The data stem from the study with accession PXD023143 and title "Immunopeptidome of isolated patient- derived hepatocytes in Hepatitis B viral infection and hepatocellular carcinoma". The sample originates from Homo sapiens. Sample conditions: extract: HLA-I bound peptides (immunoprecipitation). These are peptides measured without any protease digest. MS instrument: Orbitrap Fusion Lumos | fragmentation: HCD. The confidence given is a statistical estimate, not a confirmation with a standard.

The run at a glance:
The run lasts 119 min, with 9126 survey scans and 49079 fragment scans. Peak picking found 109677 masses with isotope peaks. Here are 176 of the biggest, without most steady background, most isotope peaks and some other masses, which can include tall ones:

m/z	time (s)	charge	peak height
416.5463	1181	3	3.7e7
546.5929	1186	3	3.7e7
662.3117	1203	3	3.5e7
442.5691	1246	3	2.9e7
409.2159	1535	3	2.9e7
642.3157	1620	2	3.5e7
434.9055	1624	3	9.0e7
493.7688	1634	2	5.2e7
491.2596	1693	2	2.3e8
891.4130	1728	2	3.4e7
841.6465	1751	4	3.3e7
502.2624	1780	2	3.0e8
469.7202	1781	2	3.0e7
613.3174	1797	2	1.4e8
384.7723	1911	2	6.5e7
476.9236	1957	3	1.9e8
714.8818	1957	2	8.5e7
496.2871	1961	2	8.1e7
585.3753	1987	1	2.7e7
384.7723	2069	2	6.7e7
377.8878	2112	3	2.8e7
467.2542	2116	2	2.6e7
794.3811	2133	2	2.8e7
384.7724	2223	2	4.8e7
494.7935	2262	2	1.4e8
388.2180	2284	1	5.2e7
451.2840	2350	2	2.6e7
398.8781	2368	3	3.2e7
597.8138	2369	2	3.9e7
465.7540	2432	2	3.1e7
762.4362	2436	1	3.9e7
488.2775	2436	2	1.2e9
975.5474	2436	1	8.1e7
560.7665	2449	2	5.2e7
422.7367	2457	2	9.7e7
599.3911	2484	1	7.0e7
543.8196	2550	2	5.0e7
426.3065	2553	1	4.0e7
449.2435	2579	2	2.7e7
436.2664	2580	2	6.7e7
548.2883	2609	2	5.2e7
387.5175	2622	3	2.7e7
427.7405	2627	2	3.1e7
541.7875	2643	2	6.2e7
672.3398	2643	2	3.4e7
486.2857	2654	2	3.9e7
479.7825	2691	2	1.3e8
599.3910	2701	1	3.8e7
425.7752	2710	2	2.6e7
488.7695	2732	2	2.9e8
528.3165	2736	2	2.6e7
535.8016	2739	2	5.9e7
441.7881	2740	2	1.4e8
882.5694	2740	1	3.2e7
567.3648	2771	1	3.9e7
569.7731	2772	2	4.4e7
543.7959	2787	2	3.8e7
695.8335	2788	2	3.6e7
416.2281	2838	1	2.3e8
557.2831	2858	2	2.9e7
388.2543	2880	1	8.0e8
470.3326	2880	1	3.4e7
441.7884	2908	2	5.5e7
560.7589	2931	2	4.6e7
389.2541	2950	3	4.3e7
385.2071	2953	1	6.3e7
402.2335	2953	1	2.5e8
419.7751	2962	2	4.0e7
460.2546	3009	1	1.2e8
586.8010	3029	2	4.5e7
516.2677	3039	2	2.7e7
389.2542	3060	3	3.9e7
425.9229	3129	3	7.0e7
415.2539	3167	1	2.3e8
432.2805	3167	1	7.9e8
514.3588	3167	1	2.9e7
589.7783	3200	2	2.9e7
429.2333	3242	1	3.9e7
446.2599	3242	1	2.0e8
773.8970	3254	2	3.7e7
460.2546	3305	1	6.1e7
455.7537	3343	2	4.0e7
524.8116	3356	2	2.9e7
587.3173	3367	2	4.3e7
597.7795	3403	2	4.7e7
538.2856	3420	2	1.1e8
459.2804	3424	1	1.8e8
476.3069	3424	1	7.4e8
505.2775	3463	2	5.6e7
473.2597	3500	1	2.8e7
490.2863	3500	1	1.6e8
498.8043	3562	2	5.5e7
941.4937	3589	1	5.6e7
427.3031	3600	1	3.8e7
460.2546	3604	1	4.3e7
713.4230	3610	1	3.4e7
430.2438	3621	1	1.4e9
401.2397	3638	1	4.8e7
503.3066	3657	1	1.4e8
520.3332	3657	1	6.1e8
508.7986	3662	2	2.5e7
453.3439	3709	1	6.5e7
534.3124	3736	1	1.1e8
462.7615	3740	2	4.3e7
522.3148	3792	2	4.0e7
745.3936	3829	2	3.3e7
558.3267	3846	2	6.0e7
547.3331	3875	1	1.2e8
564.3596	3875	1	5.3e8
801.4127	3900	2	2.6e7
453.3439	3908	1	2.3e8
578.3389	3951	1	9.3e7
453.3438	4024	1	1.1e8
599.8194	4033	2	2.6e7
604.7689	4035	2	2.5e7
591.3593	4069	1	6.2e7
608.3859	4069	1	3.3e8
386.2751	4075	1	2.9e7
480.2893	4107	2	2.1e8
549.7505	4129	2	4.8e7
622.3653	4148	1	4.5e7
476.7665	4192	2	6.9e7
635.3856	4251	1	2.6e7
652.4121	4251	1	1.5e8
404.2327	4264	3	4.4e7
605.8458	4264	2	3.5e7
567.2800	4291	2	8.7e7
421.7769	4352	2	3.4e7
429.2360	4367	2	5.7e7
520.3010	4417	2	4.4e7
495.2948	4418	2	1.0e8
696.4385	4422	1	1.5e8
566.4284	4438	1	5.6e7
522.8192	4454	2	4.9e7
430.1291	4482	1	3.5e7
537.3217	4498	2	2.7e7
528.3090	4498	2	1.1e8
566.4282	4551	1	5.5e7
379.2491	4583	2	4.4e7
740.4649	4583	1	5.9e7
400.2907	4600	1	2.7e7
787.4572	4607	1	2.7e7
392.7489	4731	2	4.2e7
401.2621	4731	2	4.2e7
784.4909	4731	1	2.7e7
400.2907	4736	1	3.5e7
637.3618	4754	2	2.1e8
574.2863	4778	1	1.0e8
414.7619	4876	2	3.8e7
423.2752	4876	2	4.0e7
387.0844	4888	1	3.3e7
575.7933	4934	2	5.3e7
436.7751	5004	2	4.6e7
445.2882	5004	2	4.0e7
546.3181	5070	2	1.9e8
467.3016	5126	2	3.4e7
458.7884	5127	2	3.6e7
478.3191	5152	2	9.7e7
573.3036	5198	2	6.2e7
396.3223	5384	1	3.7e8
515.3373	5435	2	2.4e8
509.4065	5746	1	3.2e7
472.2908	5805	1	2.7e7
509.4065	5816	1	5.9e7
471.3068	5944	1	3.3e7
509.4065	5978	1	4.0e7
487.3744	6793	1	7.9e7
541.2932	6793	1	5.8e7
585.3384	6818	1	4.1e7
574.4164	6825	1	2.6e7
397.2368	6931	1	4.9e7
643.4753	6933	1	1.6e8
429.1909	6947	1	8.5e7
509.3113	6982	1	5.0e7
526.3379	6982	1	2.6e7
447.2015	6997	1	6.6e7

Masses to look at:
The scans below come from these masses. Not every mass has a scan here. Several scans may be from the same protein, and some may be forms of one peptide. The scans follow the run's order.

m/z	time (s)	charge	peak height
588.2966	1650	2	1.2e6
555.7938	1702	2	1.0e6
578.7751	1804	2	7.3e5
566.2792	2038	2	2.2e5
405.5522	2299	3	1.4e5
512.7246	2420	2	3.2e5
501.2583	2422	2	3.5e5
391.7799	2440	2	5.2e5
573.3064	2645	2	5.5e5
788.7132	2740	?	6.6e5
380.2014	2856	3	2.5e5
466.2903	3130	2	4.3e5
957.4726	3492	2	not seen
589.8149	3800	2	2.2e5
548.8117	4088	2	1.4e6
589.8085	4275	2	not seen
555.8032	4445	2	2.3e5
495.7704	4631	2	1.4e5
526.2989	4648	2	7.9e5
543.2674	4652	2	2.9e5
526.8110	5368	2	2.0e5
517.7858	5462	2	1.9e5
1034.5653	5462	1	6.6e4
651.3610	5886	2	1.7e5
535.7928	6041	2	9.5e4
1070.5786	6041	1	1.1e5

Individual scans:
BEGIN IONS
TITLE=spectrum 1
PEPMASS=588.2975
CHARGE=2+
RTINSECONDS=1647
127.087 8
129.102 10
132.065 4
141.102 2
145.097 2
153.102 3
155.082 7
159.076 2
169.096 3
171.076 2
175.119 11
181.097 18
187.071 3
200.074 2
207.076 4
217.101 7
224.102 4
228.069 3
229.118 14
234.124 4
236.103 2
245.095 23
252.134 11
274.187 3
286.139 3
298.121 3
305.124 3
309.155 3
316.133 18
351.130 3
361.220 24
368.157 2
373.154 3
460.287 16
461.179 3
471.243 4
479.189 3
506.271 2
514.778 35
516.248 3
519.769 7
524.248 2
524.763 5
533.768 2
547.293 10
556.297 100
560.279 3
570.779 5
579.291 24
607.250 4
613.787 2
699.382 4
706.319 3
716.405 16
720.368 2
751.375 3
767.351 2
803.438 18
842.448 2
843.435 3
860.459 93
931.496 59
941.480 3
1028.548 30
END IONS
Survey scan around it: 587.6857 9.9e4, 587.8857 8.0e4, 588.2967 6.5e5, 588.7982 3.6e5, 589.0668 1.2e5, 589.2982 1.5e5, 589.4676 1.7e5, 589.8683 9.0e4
Proposed peptide: M(ox)PAGSQQVSVR
Assignment confidence: very high
From: Starch-binding domain-containing protein 1 (STBD1, O95210)
Labelled peaks: 141.102 [PA-CO internal], 169.096 [PA internal], 175.119 [y1+], 181.097 [b2-CH4SO+], 217.101 [a2+], 245.095 [b2+], 252.134 [b3-CH4SO+], 274.187 [y2+], 298.121 [b3-H2O+], 309.155 [b4-CH4SO+], 316.133 [b3+], 361.220 [y3+], 373.154 [b4+], 460.287 [y4+], 514.778 [y10++], 524.248 [b6-CH4SO+], 556.297 [precursor-CH4SO++], 579.291 [precursor-H2O++], 699.382 [y6-NH3+], 716.405 [y6+], 751.375 [b8-CH4SO+], 803.438 [y7+], 842.448 [y8-H2O+], 843.435 [y8-NH3+], 860.459 [y8+], 931.496 [y9+], 1028.548 [y10+]

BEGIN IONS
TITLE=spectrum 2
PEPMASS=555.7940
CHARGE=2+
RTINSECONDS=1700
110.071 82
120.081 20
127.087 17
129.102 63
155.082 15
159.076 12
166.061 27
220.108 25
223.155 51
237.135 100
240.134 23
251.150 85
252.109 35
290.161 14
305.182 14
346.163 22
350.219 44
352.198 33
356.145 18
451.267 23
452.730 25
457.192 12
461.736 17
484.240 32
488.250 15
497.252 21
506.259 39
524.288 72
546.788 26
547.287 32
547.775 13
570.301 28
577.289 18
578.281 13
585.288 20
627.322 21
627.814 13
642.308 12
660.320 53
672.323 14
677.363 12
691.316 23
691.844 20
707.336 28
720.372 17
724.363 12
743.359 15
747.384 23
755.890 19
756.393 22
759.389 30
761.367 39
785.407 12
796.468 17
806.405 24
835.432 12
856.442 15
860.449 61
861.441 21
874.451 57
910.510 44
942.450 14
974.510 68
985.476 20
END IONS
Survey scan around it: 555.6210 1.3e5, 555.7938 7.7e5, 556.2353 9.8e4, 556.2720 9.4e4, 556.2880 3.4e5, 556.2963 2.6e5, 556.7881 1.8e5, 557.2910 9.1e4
Proposed peptide: VHLTPEEKSA
Assignment confidence: very high
From: Hemoglobin subunit beta (HBB, P68871) (or a close relative)
Labelled peaks: 110.071 [immonium H], 159.076 [y2-H2O+], 237.135 [b2+], 305.182 [y3+], 350.219 [b3+], 352.198 [HLT internal], 356.145 [PEE internal], 451.267 [b4+], 457.192 [TPEE internal], 484.240 [PEEK internal], 497.252 [y9-H2O++], 506.259 [y9++], 546.788 [precursor-H2O++], 547.287 [precursor-H2O++ isotope], 642.308 [y6-H2O+], 660.320 [y6+], 677.363 [b6+], 743.359 [y7-H2O+], 761.367 [y7+], 806.405 [b7+], 856.442 [y8-H2O+], 874.451 [y8+]

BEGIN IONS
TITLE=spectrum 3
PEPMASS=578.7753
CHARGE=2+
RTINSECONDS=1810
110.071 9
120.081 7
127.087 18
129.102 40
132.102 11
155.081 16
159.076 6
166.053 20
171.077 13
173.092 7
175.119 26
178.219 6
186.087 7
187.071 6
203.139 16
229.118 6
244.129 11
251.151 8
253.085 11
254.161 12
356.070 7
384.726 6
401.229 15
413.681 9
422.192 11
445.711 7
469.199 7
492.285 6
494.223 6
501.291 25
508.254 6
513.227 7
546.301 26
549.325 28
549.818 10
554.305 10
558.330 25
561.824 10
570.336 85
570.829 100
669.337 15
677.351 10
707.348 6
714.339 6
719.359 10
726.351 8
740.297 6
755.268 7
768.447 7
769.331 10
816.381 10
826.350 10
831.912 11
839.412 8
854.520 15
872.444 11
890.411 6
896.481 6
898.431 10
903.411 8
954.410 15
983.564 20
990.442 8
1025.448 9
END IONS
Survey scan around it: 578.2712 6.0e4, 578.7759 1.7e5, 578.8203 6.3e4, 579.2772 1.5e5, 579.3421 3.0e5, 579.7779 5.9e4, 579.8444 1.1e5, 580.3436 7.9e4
Proposed peptide: IHQENM(ox)GQAL
Assignment confidence: high
From: Argininosuccinate lyase (ASL, P04424)
Labelled peaks: 110.071 [immonium H], 132.102 [y1+], 203.139 [y2+], 251.151 [b2+], 413.681 [b7++], 469.199 [b8-NH3++], 508.254 [b4+], 513.227 [b9++], 714.339 [y7-CH4SO+], 769.331 [b6+], 826.350 [b7+], 890.411 [b8-CH4SO+], 954.410 [b8+], 1025.448 [b9+]

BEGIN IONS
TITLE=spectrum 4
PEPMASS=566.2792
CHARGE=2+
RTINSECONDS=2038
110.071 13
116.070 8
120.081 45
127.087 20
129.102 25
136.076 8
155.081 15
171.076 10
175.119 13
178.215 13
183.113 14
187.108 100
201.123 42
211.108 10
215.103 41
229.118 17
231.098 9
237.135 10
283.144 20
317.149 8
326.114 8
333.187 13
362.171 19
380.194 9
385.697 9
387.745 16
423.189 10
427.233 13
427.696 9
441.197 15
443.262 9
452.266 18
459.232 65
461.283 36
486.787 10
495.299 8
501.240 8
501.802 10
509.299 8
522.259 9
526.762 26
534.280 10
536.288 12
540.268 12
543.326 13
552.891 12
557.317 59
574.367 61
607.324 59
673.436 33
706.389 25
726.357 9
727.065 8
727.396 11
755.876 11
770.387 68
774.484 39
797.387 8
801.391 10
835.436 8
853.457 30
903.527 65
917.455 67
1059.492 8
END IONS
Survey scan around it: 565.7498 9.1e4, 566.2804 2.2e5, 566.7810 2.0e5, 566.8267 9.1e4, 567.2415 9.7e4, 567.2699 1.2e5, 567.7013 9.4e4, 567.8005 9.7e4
Proposed peptide: DVFYANM(ox)KK
Assignment confidence: very high
From: Protein mono-ADP-ribosyltransferase PARP14 (PARP14, Q460N5)
Labelled peaks: 120.081 [immonium F], 129.102 [y1-H2O+], 136.076 [immonium Y], 187.108 [a2+], 215.103 [b2+], 362.171 [b3+], 385.697 [y6++], 427.233 [y7-CH4SO++], 459.232 [y7++], 534.280 [precursor-CH4SO++], 536.288 [y4+], 543.326 [y5-CH4SO+], 607.324 [y5+], 706.389 [y6-CH4SO+], 770.387 [y6+], 853.457 [y7-CH4SO+], 917.455 [y7+]

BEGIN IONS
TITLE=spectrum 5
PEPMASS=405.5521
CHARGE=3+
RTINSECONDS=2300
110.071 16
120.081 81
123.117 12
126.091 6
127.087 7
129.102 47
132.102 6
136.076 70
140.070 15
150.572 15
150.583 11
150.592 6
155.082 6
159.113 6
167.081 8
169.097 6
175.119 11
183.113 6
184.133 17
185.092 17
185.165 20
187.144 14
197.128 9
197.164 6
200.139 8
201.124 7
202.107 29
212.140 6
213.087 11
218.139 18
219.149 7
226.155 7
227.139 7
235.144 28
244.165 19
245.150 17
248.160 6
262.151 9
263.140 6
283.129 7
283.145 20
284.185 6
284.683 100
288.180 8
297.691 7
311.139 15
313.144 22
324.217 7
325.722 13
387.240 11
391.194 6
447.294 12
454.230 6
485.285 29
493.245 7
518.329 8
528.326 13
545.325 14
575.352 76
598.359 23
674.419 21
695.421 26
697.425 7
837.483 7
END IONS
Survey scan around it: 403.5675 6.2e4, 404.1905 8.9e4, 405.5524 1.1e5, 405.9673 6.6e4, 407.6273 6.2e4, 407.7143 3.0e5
Proposed peptide: ETFYVGAAKTK
Assignment confidence: very high
From: Fas apoptotic inhibitory molecule 1 (FAIM, Q9NVQ4)
Labelled peaks: 120.081 [immonium F], 129.102 [y1-H2O+], 136.076 [immonium Y], 213.087 [b2-H2O+], 248.160 [y2+], 288.180 [y6++], 447.294 [y4+], 518.329 [y5+], 575.352 [y6+], 674.419 [y7+], 837.483 [y8+]

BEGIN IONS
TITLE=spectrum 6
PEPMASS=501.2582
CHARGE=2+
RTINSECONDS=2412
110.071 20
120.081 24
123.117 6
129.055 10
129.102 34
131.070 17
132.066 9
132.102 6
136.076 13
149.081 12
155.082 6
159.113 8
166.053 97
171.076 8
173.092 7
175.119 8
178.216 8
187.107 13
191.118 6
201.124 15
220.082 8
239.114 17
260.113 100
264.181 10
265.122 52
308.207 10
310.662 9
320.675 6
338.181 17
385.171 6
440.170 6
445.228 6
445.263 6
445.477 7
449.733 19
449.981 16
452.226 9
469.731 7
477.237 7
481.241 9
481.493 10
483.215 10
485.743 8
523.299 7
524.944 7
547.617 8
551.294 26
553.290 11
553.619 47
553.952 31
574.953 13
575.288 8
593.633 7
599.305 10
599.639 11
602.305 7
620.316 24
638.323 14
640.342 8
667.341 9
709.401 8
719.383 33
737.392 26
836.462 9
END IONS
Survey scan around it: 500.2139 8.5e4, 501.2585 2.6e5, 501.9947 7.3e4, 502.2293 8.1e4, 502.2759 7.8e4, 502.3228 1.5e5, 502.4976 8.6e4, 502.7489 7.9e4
Proposed peptide: THVNALTVM(ox)
Assignment confidence: high
Could also be: NHTALTVVM(ox), very low
From: Anion exchange protein 3 (SLC4A3, P48751)
Labelled peaks (best match): 110.071 [immonium H], 166.053 [y1+], 201.124 [y2-CH4SO+], 239.114 [b2+], 265.122 [y2+], 338.181 [b3+], 452.226 [b4+], 709.401 [a7+], 719.383 [b7-H2O+], 737.392 [b7+], 836.462 [b8+]

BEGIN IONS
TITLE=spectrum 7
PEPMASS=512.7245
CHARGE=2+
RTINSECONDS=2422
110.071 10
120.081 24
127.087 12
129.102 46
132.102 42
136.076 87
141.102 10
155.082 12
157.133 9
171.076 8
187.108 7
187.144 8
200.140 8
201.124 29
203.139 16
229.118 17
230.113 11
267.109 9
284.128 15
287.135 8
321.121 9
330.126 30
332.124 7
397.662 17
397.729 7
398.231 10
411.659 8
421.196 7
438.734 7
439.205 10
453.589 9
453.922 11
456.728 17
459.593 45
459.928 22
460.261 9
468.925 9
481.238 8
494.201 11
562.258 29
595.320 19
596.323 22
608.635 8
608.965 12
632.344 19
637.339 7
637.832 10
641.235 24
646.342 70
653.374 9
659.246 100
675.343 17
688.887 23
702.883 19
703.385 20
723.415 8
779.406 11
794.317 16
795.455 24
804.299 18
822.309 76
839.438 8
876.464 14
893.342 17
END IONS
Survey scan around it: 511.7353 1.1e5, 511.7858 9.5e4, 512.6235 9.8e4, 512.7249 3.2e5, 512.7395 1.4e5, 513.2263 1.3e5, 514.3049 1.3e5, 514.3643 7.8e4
Proposed peptide: EHTSGM(ox)YAI
Assignment confidence: very high
From: Angiopoietin-related protein 3 (ANGPTL3, Q9Y5C1)
Labelled peaks: 110.071 [immonium H], 132.102 [y1+], 136.076 [immonium Y], 203.139 [y2+], 267.109 [b2+], 321.121 [b6-H2O++], 330.126 [b6++], 411.659 [b7++], 494.201 [b5-H2O+], 641.235 [b6-H2O+], 659.246 [b6+], 794.317 [a7+], 804.299 [b7-H2O+], 822.309 [b7+], 893.342 [b8+]

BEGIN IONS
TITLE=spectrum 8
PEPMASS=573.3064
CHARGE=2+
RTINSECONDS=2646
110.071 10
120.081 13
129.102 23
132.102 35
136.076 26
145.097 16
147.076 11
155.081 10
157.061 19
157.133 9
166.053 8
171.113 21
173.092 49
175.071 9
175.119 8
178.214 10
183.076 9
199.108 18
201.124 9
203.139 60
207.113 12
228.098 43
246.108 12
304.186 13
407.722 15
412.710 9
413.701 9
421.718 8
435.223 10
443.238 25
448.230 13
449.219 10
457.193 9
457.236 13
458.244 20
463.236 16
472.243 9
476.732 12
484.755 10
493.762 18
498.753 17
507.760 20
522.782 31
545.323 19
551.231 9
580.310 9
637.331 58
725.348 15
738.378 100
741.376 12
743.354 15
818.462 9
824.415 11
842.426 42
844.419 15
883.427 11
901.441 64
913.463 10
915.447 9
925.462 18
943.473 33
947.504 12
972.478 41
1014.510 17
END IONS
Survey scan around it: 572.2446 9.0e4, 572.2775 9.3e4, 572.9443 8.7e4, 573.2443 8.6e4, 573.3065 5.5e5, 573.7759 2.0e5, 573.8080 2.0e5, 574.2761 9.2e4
Proposed peptide: TPEEKSAVTAL
Assignment confidence: very high
From: Hemoglobin subunit beta (HBB, P68871) (or a close relative)
Labelled peaks: 132.102 [y1+], 171.113 [a2+], 199.108 [b2+], 203.139 [y2+], 304.186 [y3+], 412.710 [b8-H2O++], 421.718 [b8++], 457.193 [b4+], 463.236 [b9-H2O++], 472.243 [b9++], 498.753 [b10-H2O++], 507.760 [b10++], 522.782 [y10++], 725.348 [b7-H2O+], 743.354 [b7+], 818.462 [y8+], 824.415 [b8-H2O+], 842.426 [b8+], 925.462 [b9-H2O+], 943.473 [b9+], 947.504 [y9+], 1014.510 [b10+]

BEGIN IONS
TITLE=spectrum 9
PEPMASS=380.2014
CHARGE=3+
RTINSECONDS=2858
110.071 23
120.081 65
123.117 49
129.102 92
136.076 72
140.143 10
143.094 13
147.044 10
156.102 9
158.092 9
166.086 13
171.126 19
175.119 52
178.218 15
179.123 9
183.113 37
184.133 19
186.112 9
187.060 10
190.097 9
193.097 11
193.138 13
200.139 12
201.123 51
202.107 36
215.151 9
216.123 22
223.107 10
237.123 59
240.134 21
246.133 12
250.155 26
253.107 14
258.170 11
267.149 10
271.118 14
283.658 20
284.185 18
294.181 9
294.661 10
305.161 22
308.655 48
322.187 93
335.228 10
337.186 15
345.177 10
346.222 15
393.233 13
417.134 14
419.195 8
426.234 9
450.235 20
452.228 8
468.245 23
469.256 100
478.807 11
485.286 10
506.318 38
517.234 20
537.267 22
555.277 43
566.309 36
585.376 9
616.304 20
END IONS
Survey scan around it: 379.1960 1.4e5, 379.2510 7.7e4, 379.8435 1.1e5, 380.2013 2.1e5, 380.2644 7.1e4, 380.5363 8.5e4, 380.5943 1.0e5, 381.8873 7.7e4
Proposed peptide: EVKESPFFR
Assignment confidence: very high
From: Beta-adrenergic receptor kinase 1 (GRK2, P25098)
Labelled peaks: 120.081 [immonium F], 158.092 [y1-NH3+], 175.119 [y1+], 201.123 [a2+], 283.658 [y4++], 305.161 [y2-NH3+], 322.187 [y2+], 337.186 [y8+++], 345.177 [KES internal], 452.228 [y3-NH3+], 468.245 [b4-H2O+], 469.256 [y3+], 555.277 [b5-H2O+], 566.309 [y4+]

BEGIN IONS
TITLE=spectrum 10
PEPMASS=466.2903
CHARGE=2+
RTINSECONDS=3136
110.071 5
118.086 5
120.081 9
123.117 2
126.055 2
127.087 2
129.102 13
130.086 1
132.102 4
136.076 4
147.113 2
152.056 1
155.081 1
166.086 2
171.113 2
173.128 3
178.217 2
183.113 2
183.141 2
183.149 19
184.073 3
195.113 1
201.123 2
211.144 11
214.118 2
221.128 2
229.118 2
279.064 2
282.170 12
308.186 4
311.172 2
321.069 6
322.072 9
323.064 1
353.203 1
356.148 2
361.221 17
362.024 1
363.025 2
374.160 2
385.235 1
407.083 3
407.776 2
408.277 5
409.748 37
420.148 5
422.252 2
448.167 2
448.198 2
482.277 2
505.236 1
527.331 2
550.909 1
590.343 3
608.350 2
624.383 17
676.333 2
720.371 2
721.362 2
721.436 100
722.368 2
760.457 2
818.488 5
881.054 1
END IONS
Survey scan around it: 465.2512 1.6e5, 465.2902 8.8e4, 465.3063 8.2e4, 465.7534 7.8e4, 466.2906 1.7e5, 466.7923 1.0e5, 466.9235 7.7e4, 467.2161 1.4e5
Proposed peptide: LPPPRAPAL
Assignment confidence: very high
From: Trinucleotide repeat-containing gene 18 protein (TNRC18, O15417)
Labelled peaks: 132.102 [y1+], 183.149 [a2+], 195.113 [PP internal], 211.144 [b2+], 308.186 [b6-NH3++], 361.221 [y7++], 409.748 [y8++], 422.252 [PPRA internal], 527.331 [y5+], 590.343 [PPRAPA internal], 624.383 [y6+], 721.436 [y7+], 818.488 [y8+]

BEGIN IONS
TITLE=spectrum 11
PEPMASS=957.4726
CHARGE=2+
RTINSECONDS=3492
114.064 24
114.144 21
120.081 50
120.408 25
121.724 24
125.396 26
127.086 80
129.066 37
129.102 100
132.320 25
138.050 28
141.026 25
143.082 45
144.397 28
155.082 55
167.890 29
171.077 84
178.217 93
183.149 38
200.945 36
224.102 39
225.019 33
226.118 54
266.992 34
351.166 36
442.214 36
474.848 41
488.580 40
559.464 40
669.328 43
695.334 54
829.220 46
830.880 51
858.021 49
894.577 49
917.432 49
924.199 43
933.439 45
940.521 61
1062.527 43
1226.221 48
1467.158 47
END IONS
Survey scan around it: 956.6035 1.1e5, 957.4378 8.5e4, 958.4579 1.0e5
Proposed peptide: unassigned

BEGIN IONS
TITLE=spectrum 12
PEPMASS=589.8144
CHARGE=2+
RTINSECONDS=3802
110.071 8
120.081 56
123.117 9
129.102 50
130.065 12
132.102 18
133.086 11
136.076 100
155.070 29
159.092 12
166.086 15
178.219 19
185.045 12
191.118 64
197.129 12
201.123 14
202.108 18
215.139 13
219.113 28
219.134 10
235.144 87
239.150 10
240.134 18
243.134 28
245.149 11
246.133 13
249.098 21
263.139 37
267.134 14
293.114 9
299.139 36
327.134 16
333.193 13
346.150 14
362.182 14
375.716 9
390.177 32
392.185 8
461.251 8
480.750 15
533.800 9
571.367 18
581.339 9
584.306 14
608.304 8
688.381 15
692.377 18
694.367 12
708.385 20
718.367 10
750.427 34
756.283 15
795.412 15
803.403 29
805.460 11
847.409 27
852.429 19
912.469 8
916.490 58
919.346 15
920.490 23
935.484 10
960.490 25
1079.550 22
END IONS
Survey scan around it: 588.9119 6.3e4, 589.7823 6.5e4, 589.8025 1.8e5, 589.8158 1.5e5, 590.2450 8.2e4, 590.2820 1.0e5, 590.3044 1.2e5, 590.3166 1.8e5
Proposed peptide: VYLDVQEKW-(amid)
Assignment confidence: high
From: Deoxyribonuclease-1 (DNASE1, P24855)
Labelled peaks: 136.076 [immonium Y], 159.092 [immonium W], 235.144 [a2+], 263.139 [b2+], 461.251 [y3+], 688.381 [y5+], 718.367 [b6+], 803.403 [y6+], 847.409 [b7+], 916.490 [y7+], 1079.550 [y8+]

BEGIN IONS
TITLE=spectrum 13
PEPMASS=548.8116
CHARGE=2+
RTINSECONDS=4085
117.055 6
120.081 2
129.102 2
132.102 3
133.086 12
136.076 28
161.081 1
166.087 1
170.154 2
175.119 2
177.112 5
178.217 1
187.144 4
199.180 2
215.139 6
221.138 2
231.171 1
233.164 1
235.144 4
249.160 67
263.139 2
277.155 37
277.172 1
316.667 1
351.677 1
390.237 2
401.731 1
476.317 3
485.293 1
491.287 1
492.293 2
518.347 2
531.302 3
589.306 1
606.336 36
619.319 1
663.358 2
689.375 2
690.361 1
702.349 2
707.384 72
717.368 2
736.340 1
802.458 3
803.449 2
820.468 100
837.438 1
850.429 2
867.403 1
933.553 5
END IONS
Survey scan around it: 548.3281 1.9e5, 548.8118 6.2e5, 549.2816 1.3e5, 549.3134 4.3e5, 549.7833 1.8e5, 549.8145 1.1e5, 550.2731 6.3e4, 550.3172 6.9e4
Proposed peptide: YIITGGGFLR
Assignment confidence: very high
From: Protein mono-ADP-ribosyltransferase PARP14 (PARP14, Q460N5)
Labelled peaks: 120.081 [immonium F], 136.076 [immonium Y], 175.119 [y1+], 187.144 [IT-CO internal], 215.139 [IT internal], 249.160 [a2+], 277.155 [b2+], 390.237 [b3+], 401.731 [y8-H2O++], 491.287 [b4+], 492.293 [y4+], 589.306 [y6-NH3+], 606.336 [y6+], 689.375 [y7-H2O+], 690.361 [y7-NH3+], 707.384 [y7+], 802.458 [y8-H2O+], 803.449 [y8-NH3+], 820.468 [y8+], 933.553 [y9+]

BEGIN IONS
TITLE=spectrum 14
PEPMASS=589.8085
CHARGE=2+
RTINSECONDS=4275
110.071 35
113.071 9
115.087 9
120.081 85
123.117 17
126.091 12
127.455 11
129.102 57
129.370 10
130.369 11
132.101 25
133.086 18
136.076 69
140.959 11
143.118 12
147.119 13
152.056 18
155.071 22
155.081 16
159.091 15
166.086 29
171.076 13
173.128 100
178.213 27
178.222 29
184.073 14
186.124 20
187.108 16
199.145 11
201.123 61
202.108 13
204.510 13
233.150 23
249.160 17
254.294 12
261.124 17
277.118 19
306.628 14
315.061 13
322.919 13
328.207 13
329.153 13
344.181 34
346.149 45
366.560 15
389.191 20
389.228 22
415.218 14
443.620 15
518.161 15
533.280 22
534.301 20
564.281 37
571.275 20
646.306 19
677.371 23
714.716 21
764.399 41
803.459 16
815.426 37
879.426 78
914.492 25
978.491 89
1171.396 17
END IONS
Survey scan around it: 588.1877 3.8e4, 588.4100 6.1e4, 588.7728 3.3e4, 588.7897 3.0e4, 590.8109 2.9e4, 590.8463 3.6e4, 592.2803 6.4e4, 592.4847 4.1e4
Proposed peptide: SIVDSILM(ox)ER
Assignment confidence: very high
From: RNA-binding protein 25 (RBM25, P49756)
Labelled peaks: 173.128 [a2+], 201.123 [b2+], 415.218 [b4+], 564.281 [y4+], 677.371 [y5+], 764.399 [y6+], 815.426 [y7-CH4SO+], 879.426 [y7+], 914.492 [y8-CH4SO+], 978.491 [y8+]

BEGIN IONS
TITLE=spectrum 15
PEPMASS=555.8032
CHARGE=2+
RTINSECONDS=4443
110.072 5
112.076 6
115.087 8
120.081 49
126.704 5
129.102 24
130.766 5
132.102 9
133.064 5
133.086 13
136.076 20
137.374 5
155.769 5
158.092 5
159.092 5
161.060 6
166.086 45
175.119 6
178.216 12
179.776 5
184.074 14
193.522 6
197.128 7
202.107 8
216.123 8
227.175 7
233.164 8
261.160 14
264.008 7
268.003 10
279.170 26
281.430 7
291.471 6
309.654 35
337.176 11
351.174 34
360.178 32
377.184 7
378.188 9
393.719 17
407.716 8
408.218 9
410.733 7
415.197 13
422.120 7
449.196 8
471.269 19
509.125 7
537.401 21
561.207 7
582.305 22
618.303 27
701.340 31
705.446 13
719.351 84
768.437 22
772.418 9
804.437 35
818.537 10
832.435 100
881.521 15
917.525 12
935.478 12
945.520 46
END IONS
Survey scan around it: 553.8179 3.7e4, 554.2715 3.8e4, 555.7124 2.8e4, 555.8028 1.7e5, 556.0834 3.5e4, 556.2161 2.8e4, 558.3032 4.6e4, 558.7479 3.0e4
Proposed peptide: RSNIM(ox)TLLF
Assignment confidence: high
From: Transportin-2 (TNPO2, O14787)
Labelled peaks: 120.081 [immonium F], 166.086 [y1+], 227.175 [LL internal], 261.160 [y2-H2O+], 279.170 [y2+], 309.654 [b5++], 351.174 [b6-H2O++], 360.178 [b6++], 407.716 [b7-H2O++], 471.269 [b4+], 618.303 [b5+], 701.340 [b6-H2O+], 719.351 [b6+], 768.437 [b7-CH4SO+], 804.437 [a7+], 832.435 [b7+], 881.521 [b8-CH4SO+], 917.525 [a8+], 945.520 [b8+]

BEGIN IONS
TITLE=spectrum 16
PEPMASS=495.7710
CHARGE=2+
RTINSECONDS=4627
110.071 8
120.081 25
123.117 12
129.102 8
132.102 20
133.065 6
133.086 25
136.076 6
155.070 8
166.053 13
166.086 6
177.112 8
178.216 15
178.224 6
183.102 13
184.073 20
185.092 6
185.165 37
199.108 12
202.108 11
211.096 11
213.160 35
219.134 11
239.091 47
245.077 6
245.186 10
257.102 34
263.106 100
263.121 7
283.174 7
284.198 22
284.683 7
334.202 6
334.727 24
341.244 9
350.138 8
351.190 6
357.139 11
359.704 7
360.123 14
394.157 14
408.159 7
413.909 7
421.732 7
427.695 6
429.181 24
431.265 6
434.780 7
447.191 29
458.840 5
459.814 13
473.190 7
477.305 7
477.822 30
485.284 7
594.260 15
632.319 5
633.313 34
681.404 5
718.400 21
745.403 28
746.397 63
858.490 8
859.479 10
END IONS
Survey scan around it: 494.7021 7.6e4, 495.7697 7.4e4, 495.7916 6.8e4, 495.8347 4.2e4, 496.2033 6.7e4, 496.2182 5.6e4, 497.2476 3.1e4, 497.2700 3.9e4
Proposed peptide: IVAIFPSPM(ox)
Assignment confidence: very high
From: Bifunctional 3'-phosphoadenosine 5'-phosphosulfate synthase 2 (PAPSS2, O95340)
Labelled peaks: 120.081 [immonium F], 166.053 [y1+], 185.165 [a2+], 199.108 [y2-CH4SO+], 213.160 [b2+], 263.106 [y2+], 284.198 [b3+], 350.138 [y3+], 429.181 [y4-H2O+], 431.265 [VAIF internal], 447.191 [y4+], 594.260 [y5+]

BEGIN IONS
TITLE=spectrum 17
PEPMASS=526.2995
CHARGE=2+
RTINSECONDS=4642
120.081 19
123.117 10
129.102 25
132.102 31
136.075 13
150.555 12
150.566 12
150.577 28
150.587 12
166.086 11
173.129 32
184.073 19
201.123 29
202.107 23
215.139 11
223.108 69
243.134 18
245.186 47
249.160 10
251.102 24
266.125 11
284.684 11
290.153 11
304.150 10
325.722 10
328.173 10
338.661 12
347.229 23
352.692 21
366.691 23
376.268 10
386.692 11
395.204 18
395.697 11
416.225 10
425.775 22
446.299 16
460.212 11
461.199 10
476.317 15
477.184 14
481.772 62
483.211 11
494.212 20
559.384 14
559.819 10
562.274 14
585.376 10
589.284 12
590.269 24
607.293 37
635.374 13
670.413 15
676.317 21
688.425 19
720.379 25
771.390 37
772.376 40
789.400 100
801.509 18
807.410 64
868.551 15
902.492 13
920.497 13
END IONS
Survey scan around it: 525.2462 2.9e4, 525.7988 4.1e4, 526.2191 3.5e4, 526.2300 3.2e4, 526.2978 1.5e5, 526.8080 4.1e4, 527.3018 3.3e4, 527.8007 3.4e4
Proposed peptide: QHNNLLSIL
Assignment confidence: very high
From: Protein phosphatase 3 catalytic subunit alpha (PPP3CA, Q08209)
Labelled peaks: 132.102 [y1+], 245.186 [y2+], 266.125 [b2+], 304.150 [b5++], 395.204 [b7-H2O++], 395.697 [b7-NH3++], 477.184 [b4-NH3+], 494.212 [b4+], 589.284 [b5-H2O+], 590.269 [b5-NH3+], 607.293 [b5+], 720.379 [b6+], 789.400 [b7-H2O+], 807.410 [b7+], 902.492 [b8-H2O+], 920.497 [b8+]

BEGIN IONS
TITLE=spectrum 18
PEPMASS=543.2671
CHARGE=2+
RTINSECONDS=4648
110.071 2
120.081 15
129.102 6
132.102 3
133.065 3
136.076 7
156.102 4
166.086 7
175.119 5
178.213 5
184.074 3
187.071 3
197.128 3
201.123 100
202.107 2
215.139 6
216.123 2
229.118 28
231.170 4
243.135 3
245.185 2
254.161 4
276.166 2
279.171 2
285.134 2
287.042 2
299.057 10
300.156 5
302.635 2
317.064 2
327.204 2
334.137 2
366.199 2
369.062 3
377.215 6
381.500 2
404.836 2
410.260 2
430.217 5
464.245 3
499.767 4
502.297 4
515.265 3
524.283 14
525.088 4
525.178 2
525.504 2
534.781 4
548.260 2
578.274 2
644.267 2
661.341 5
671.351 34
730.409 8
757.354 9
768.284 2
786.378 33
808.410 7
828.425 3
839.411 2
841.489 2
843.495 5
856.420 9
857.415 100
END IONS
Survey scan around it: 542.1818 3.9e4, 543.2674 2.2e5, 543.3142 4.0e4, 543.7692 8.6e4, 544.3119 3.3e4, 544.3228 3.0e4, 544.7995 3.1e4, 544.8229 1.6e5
Proposed peptide: DIADFFTTR
Assignment confidence: very high
From: RIPOR family member 3 (RIPOR3, Q96MK2)
Labelled peaks: 120.081 [immonium F], 175.119 [y1+], 187.071 [AD internal], 201.123 [a2+], 229.118 [b2+], 276.166 [y2+], 300.156 [b3+], 334.137 [ADF internal], 377.215 [y3+], 524.283 [y4+], 671.351 [y5+], 786.378 [y6+], 839.411 [y7-H2O+], 857.415 [y7+]

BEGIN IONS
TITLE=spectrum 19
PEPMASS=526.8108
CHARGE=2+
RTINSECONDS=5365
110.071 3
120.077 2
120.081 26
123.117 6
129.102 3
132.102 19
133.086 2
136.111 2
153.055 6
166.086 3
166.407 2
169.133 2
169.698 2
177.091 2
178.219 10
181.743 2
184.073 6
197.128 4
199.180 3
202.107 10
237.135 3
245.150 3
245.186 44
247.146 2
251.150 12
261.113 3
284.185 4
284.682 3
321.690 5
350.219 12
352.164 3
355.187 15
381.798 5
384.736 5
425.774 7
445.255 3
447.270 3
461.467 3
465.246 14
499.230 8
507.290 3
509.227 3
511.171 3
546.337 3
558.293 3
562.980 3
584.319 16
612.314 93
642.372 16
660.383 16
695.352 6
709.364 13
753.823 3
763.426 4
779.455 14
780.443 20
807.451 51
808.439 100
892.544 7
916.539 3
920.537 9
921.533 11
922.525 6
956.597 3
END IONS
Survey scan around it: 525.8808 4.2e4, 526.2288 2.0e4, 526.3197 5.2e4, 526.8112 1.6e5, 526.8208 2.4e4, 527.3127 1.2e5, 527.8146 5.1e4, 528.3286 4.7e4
Proposed peptide: IHVDFPVIL
Assignment confidence: very high
From: Tumor suppressor candidate 2 (TUSC2, O75896)
Labelled peaks: 110.071 [immonium H], 120.081 [immonium F], 132.102 [y1+], 169.133 [PV-CO internal], 197.128 [PV internal], 237.135 [HV internal], 245.186 [y2+], 251.150 [b2+], 350.219 [b3+], 352.164 [HVD internal], 355.187 [b6++], 465.246 [b4+], 499.230 [HVDF internal], 584.319 [a5+], 612.314 [b5+], 709.364 [b6+], 780.443 [a7+], 808.439 [b7+]

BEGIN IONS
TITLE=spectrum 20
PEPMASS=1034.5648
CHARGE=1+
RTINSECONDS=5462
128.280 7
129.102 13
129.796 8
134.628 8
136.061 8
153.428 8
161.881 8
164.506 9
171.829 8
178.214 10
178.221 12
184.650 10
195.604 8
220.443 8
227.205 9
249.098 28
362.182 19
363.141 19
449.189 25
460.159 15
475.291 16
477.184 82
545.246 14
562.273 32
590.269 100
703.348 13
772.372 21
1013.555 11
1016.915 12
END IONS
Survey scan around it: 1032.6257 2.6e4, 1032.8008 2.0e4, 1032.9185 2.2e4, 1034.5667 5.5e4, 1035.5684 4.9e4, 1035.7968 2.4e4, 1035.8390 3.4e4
Compared with scan 17, the neutral mass is about 17.03 Da lighter. Moved by the same mass: that scan's b2+ to 249.098, b4+ to 477.184, b5+ to 590.269, b6+ to 703.348.
Proposed peptide: (pyro)-QHNNLLSIL
Assignment confidence: very high
From: Protein phosphatase 3 catalytic subunit alpha (PPP3CA, Q08209)
Labelled peaks: 249.098 [b2+], 363.141 [b3+], 449.189 [a4+], 460.159 [b4-NH3+], 477.184 [b4+], 562.273 [a5+], 590.269 [b5+], 703.348 [b6+], 772.372 [b7-H2O+]

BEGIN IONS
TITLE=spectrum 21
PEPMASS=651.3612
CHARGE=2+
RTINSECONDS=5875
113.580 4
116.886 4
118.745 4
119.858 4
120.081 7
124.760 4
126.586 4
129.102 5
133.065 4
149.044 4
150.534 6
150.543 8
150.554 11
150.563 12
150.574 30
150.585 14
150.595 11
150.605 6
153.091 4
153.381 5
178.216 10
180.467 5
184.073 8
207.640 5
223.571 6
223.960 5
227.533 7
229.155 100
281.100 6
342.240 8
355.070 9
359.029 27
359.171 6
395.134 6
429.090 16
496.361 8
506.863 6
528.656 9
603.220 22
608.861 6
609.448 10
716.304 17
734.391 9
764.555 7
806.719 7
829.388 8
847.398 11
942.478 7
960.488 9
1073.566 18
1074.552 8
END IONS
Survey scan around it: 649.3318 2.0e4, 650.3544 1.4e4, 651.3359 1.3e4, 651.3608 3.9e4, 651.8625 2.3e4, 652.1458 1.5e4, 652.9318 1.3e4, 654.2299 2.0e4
Proposed peptide: unassigned

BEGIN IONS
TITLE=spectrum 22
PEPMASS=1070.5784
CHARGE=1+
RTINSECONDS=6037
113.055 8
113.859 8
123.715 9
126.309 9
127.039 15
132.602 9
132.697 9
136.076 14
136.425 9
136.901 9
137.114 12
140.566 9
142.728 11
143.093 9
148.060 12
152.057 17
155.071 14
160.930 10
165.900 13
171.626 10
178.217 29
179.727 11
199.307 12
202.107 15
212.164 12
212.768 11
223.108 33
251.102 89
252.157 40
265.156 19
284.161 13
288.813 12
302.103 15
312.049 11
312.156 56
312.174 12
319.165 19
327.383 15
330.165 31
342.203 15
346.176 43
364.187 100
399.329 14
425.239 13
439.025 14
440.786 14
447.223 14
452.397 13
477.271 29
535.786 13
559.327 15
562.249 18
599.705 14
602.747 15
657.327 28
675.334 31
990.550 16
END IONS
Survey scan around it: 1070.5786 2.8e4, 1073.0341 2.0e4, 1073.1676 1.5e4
Proposed peptide: SYILDTLVF
Assignment confidence: high
From: Transportin-2 (TNPO2, O14787)
Labelled peaks: 136.076 [immonium Y], 223.108 [a2+], 251.102 [b2+], 265.156 [y2+], 312.156 [LDT-H2O internal], 330.165 [LDT internal], 342.203 [ILD internal], 364.187 [b3+], 477.271 [b4+], 675.334 [b6-H2O+]

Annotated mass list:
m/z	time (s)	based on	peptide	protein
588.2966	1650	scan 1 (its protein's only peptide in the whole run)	M(ox)PAGSQQVSVR	STBD1 (rests on one peptide)
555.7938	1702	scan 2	VHLTPEEKSA	HBB (or a close relative)
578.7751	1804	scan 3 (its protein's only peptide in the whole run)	IHQENM(ox)GQAL	ASL (rests on one peptide)
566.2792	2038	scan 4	DVFYANM(ox)KK	PARP14
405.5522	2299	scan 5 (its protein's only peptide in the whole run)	ETFYVGAAKTK	FAIM (rests on one peptide)
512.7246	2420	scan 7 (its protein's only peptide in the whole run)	EHTSGM(ox)YAI	ANGPTL3 (rests on one peptide)
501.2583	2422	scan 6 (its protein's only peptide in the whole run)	THVNALTVM(ox)	SLC4A3 (rests on one peptide)
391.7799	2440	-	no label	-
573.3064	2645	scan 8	TPEEKSAVTAL	HBB (or a close relative)
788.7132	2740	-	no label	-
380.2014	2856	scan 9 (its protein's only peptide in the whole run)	EVKESPFFR	GRK2 (rests on one peptide)
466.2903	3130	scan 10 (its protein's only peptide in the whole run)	LPPPRAPAL	TNRC18 (rests on one peptide)
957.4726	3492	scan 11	no label	-
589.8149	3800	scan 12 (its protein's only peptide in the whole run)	VYLDVQEKW-(amid)	DNASE1 (rests on one peptide)
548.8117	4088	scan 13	YIITGGGFLR	PARP14
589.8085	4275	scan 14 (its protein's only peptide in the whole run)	SIVDSILM(ox)ER	RBM25 (rests on one peptide)
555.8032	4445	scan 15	RSNIM(ox)TLLF	TNPO2
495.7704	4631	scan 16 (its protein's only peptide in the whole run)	IVAIFPSPM(ox)	PAPSS2 (rests on one peptide)
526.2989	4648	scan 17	QHNNLLSIL	PPP3CA
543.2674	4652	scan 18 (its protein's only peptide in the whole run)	DIADFFTTR	RIPOR3 (rests on one peptide)
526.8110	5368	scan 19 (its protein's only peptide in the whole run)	IHVDFPVIL	TUSC2 (rests on one peptide)
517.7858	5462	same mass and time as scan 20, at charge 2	(pyro)-QHNNLLSIL	PPP3CA
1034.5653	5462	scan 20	(pyro)-QHNNLLSIL	PPP3CA
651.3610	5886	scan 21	no label	-
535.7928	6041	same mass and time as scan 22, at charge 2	SYILDTLVF	TNPO2
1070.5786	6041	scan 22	SYILDTLVF	TNPO2

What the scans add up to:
- Scans 2 and 8: 2 peptides of Hemoglobin subunit beta (HBB, P68871). These scans cover residues 2-15 of its 147 residues.
- Scans 4 and 13: 2 peptides of Protein mono-ADP-ribosyltransferase PARP14 (PARP14, Q460N5). These scans cover residues 1285-1294 and 1377-1385 of its 1801 residues.
- Scans 15 and 22: 2 peptides of Transportin-2 (TNPO2, O14787). These scans cover residues 517-525 and 662-670 of its 897 residues.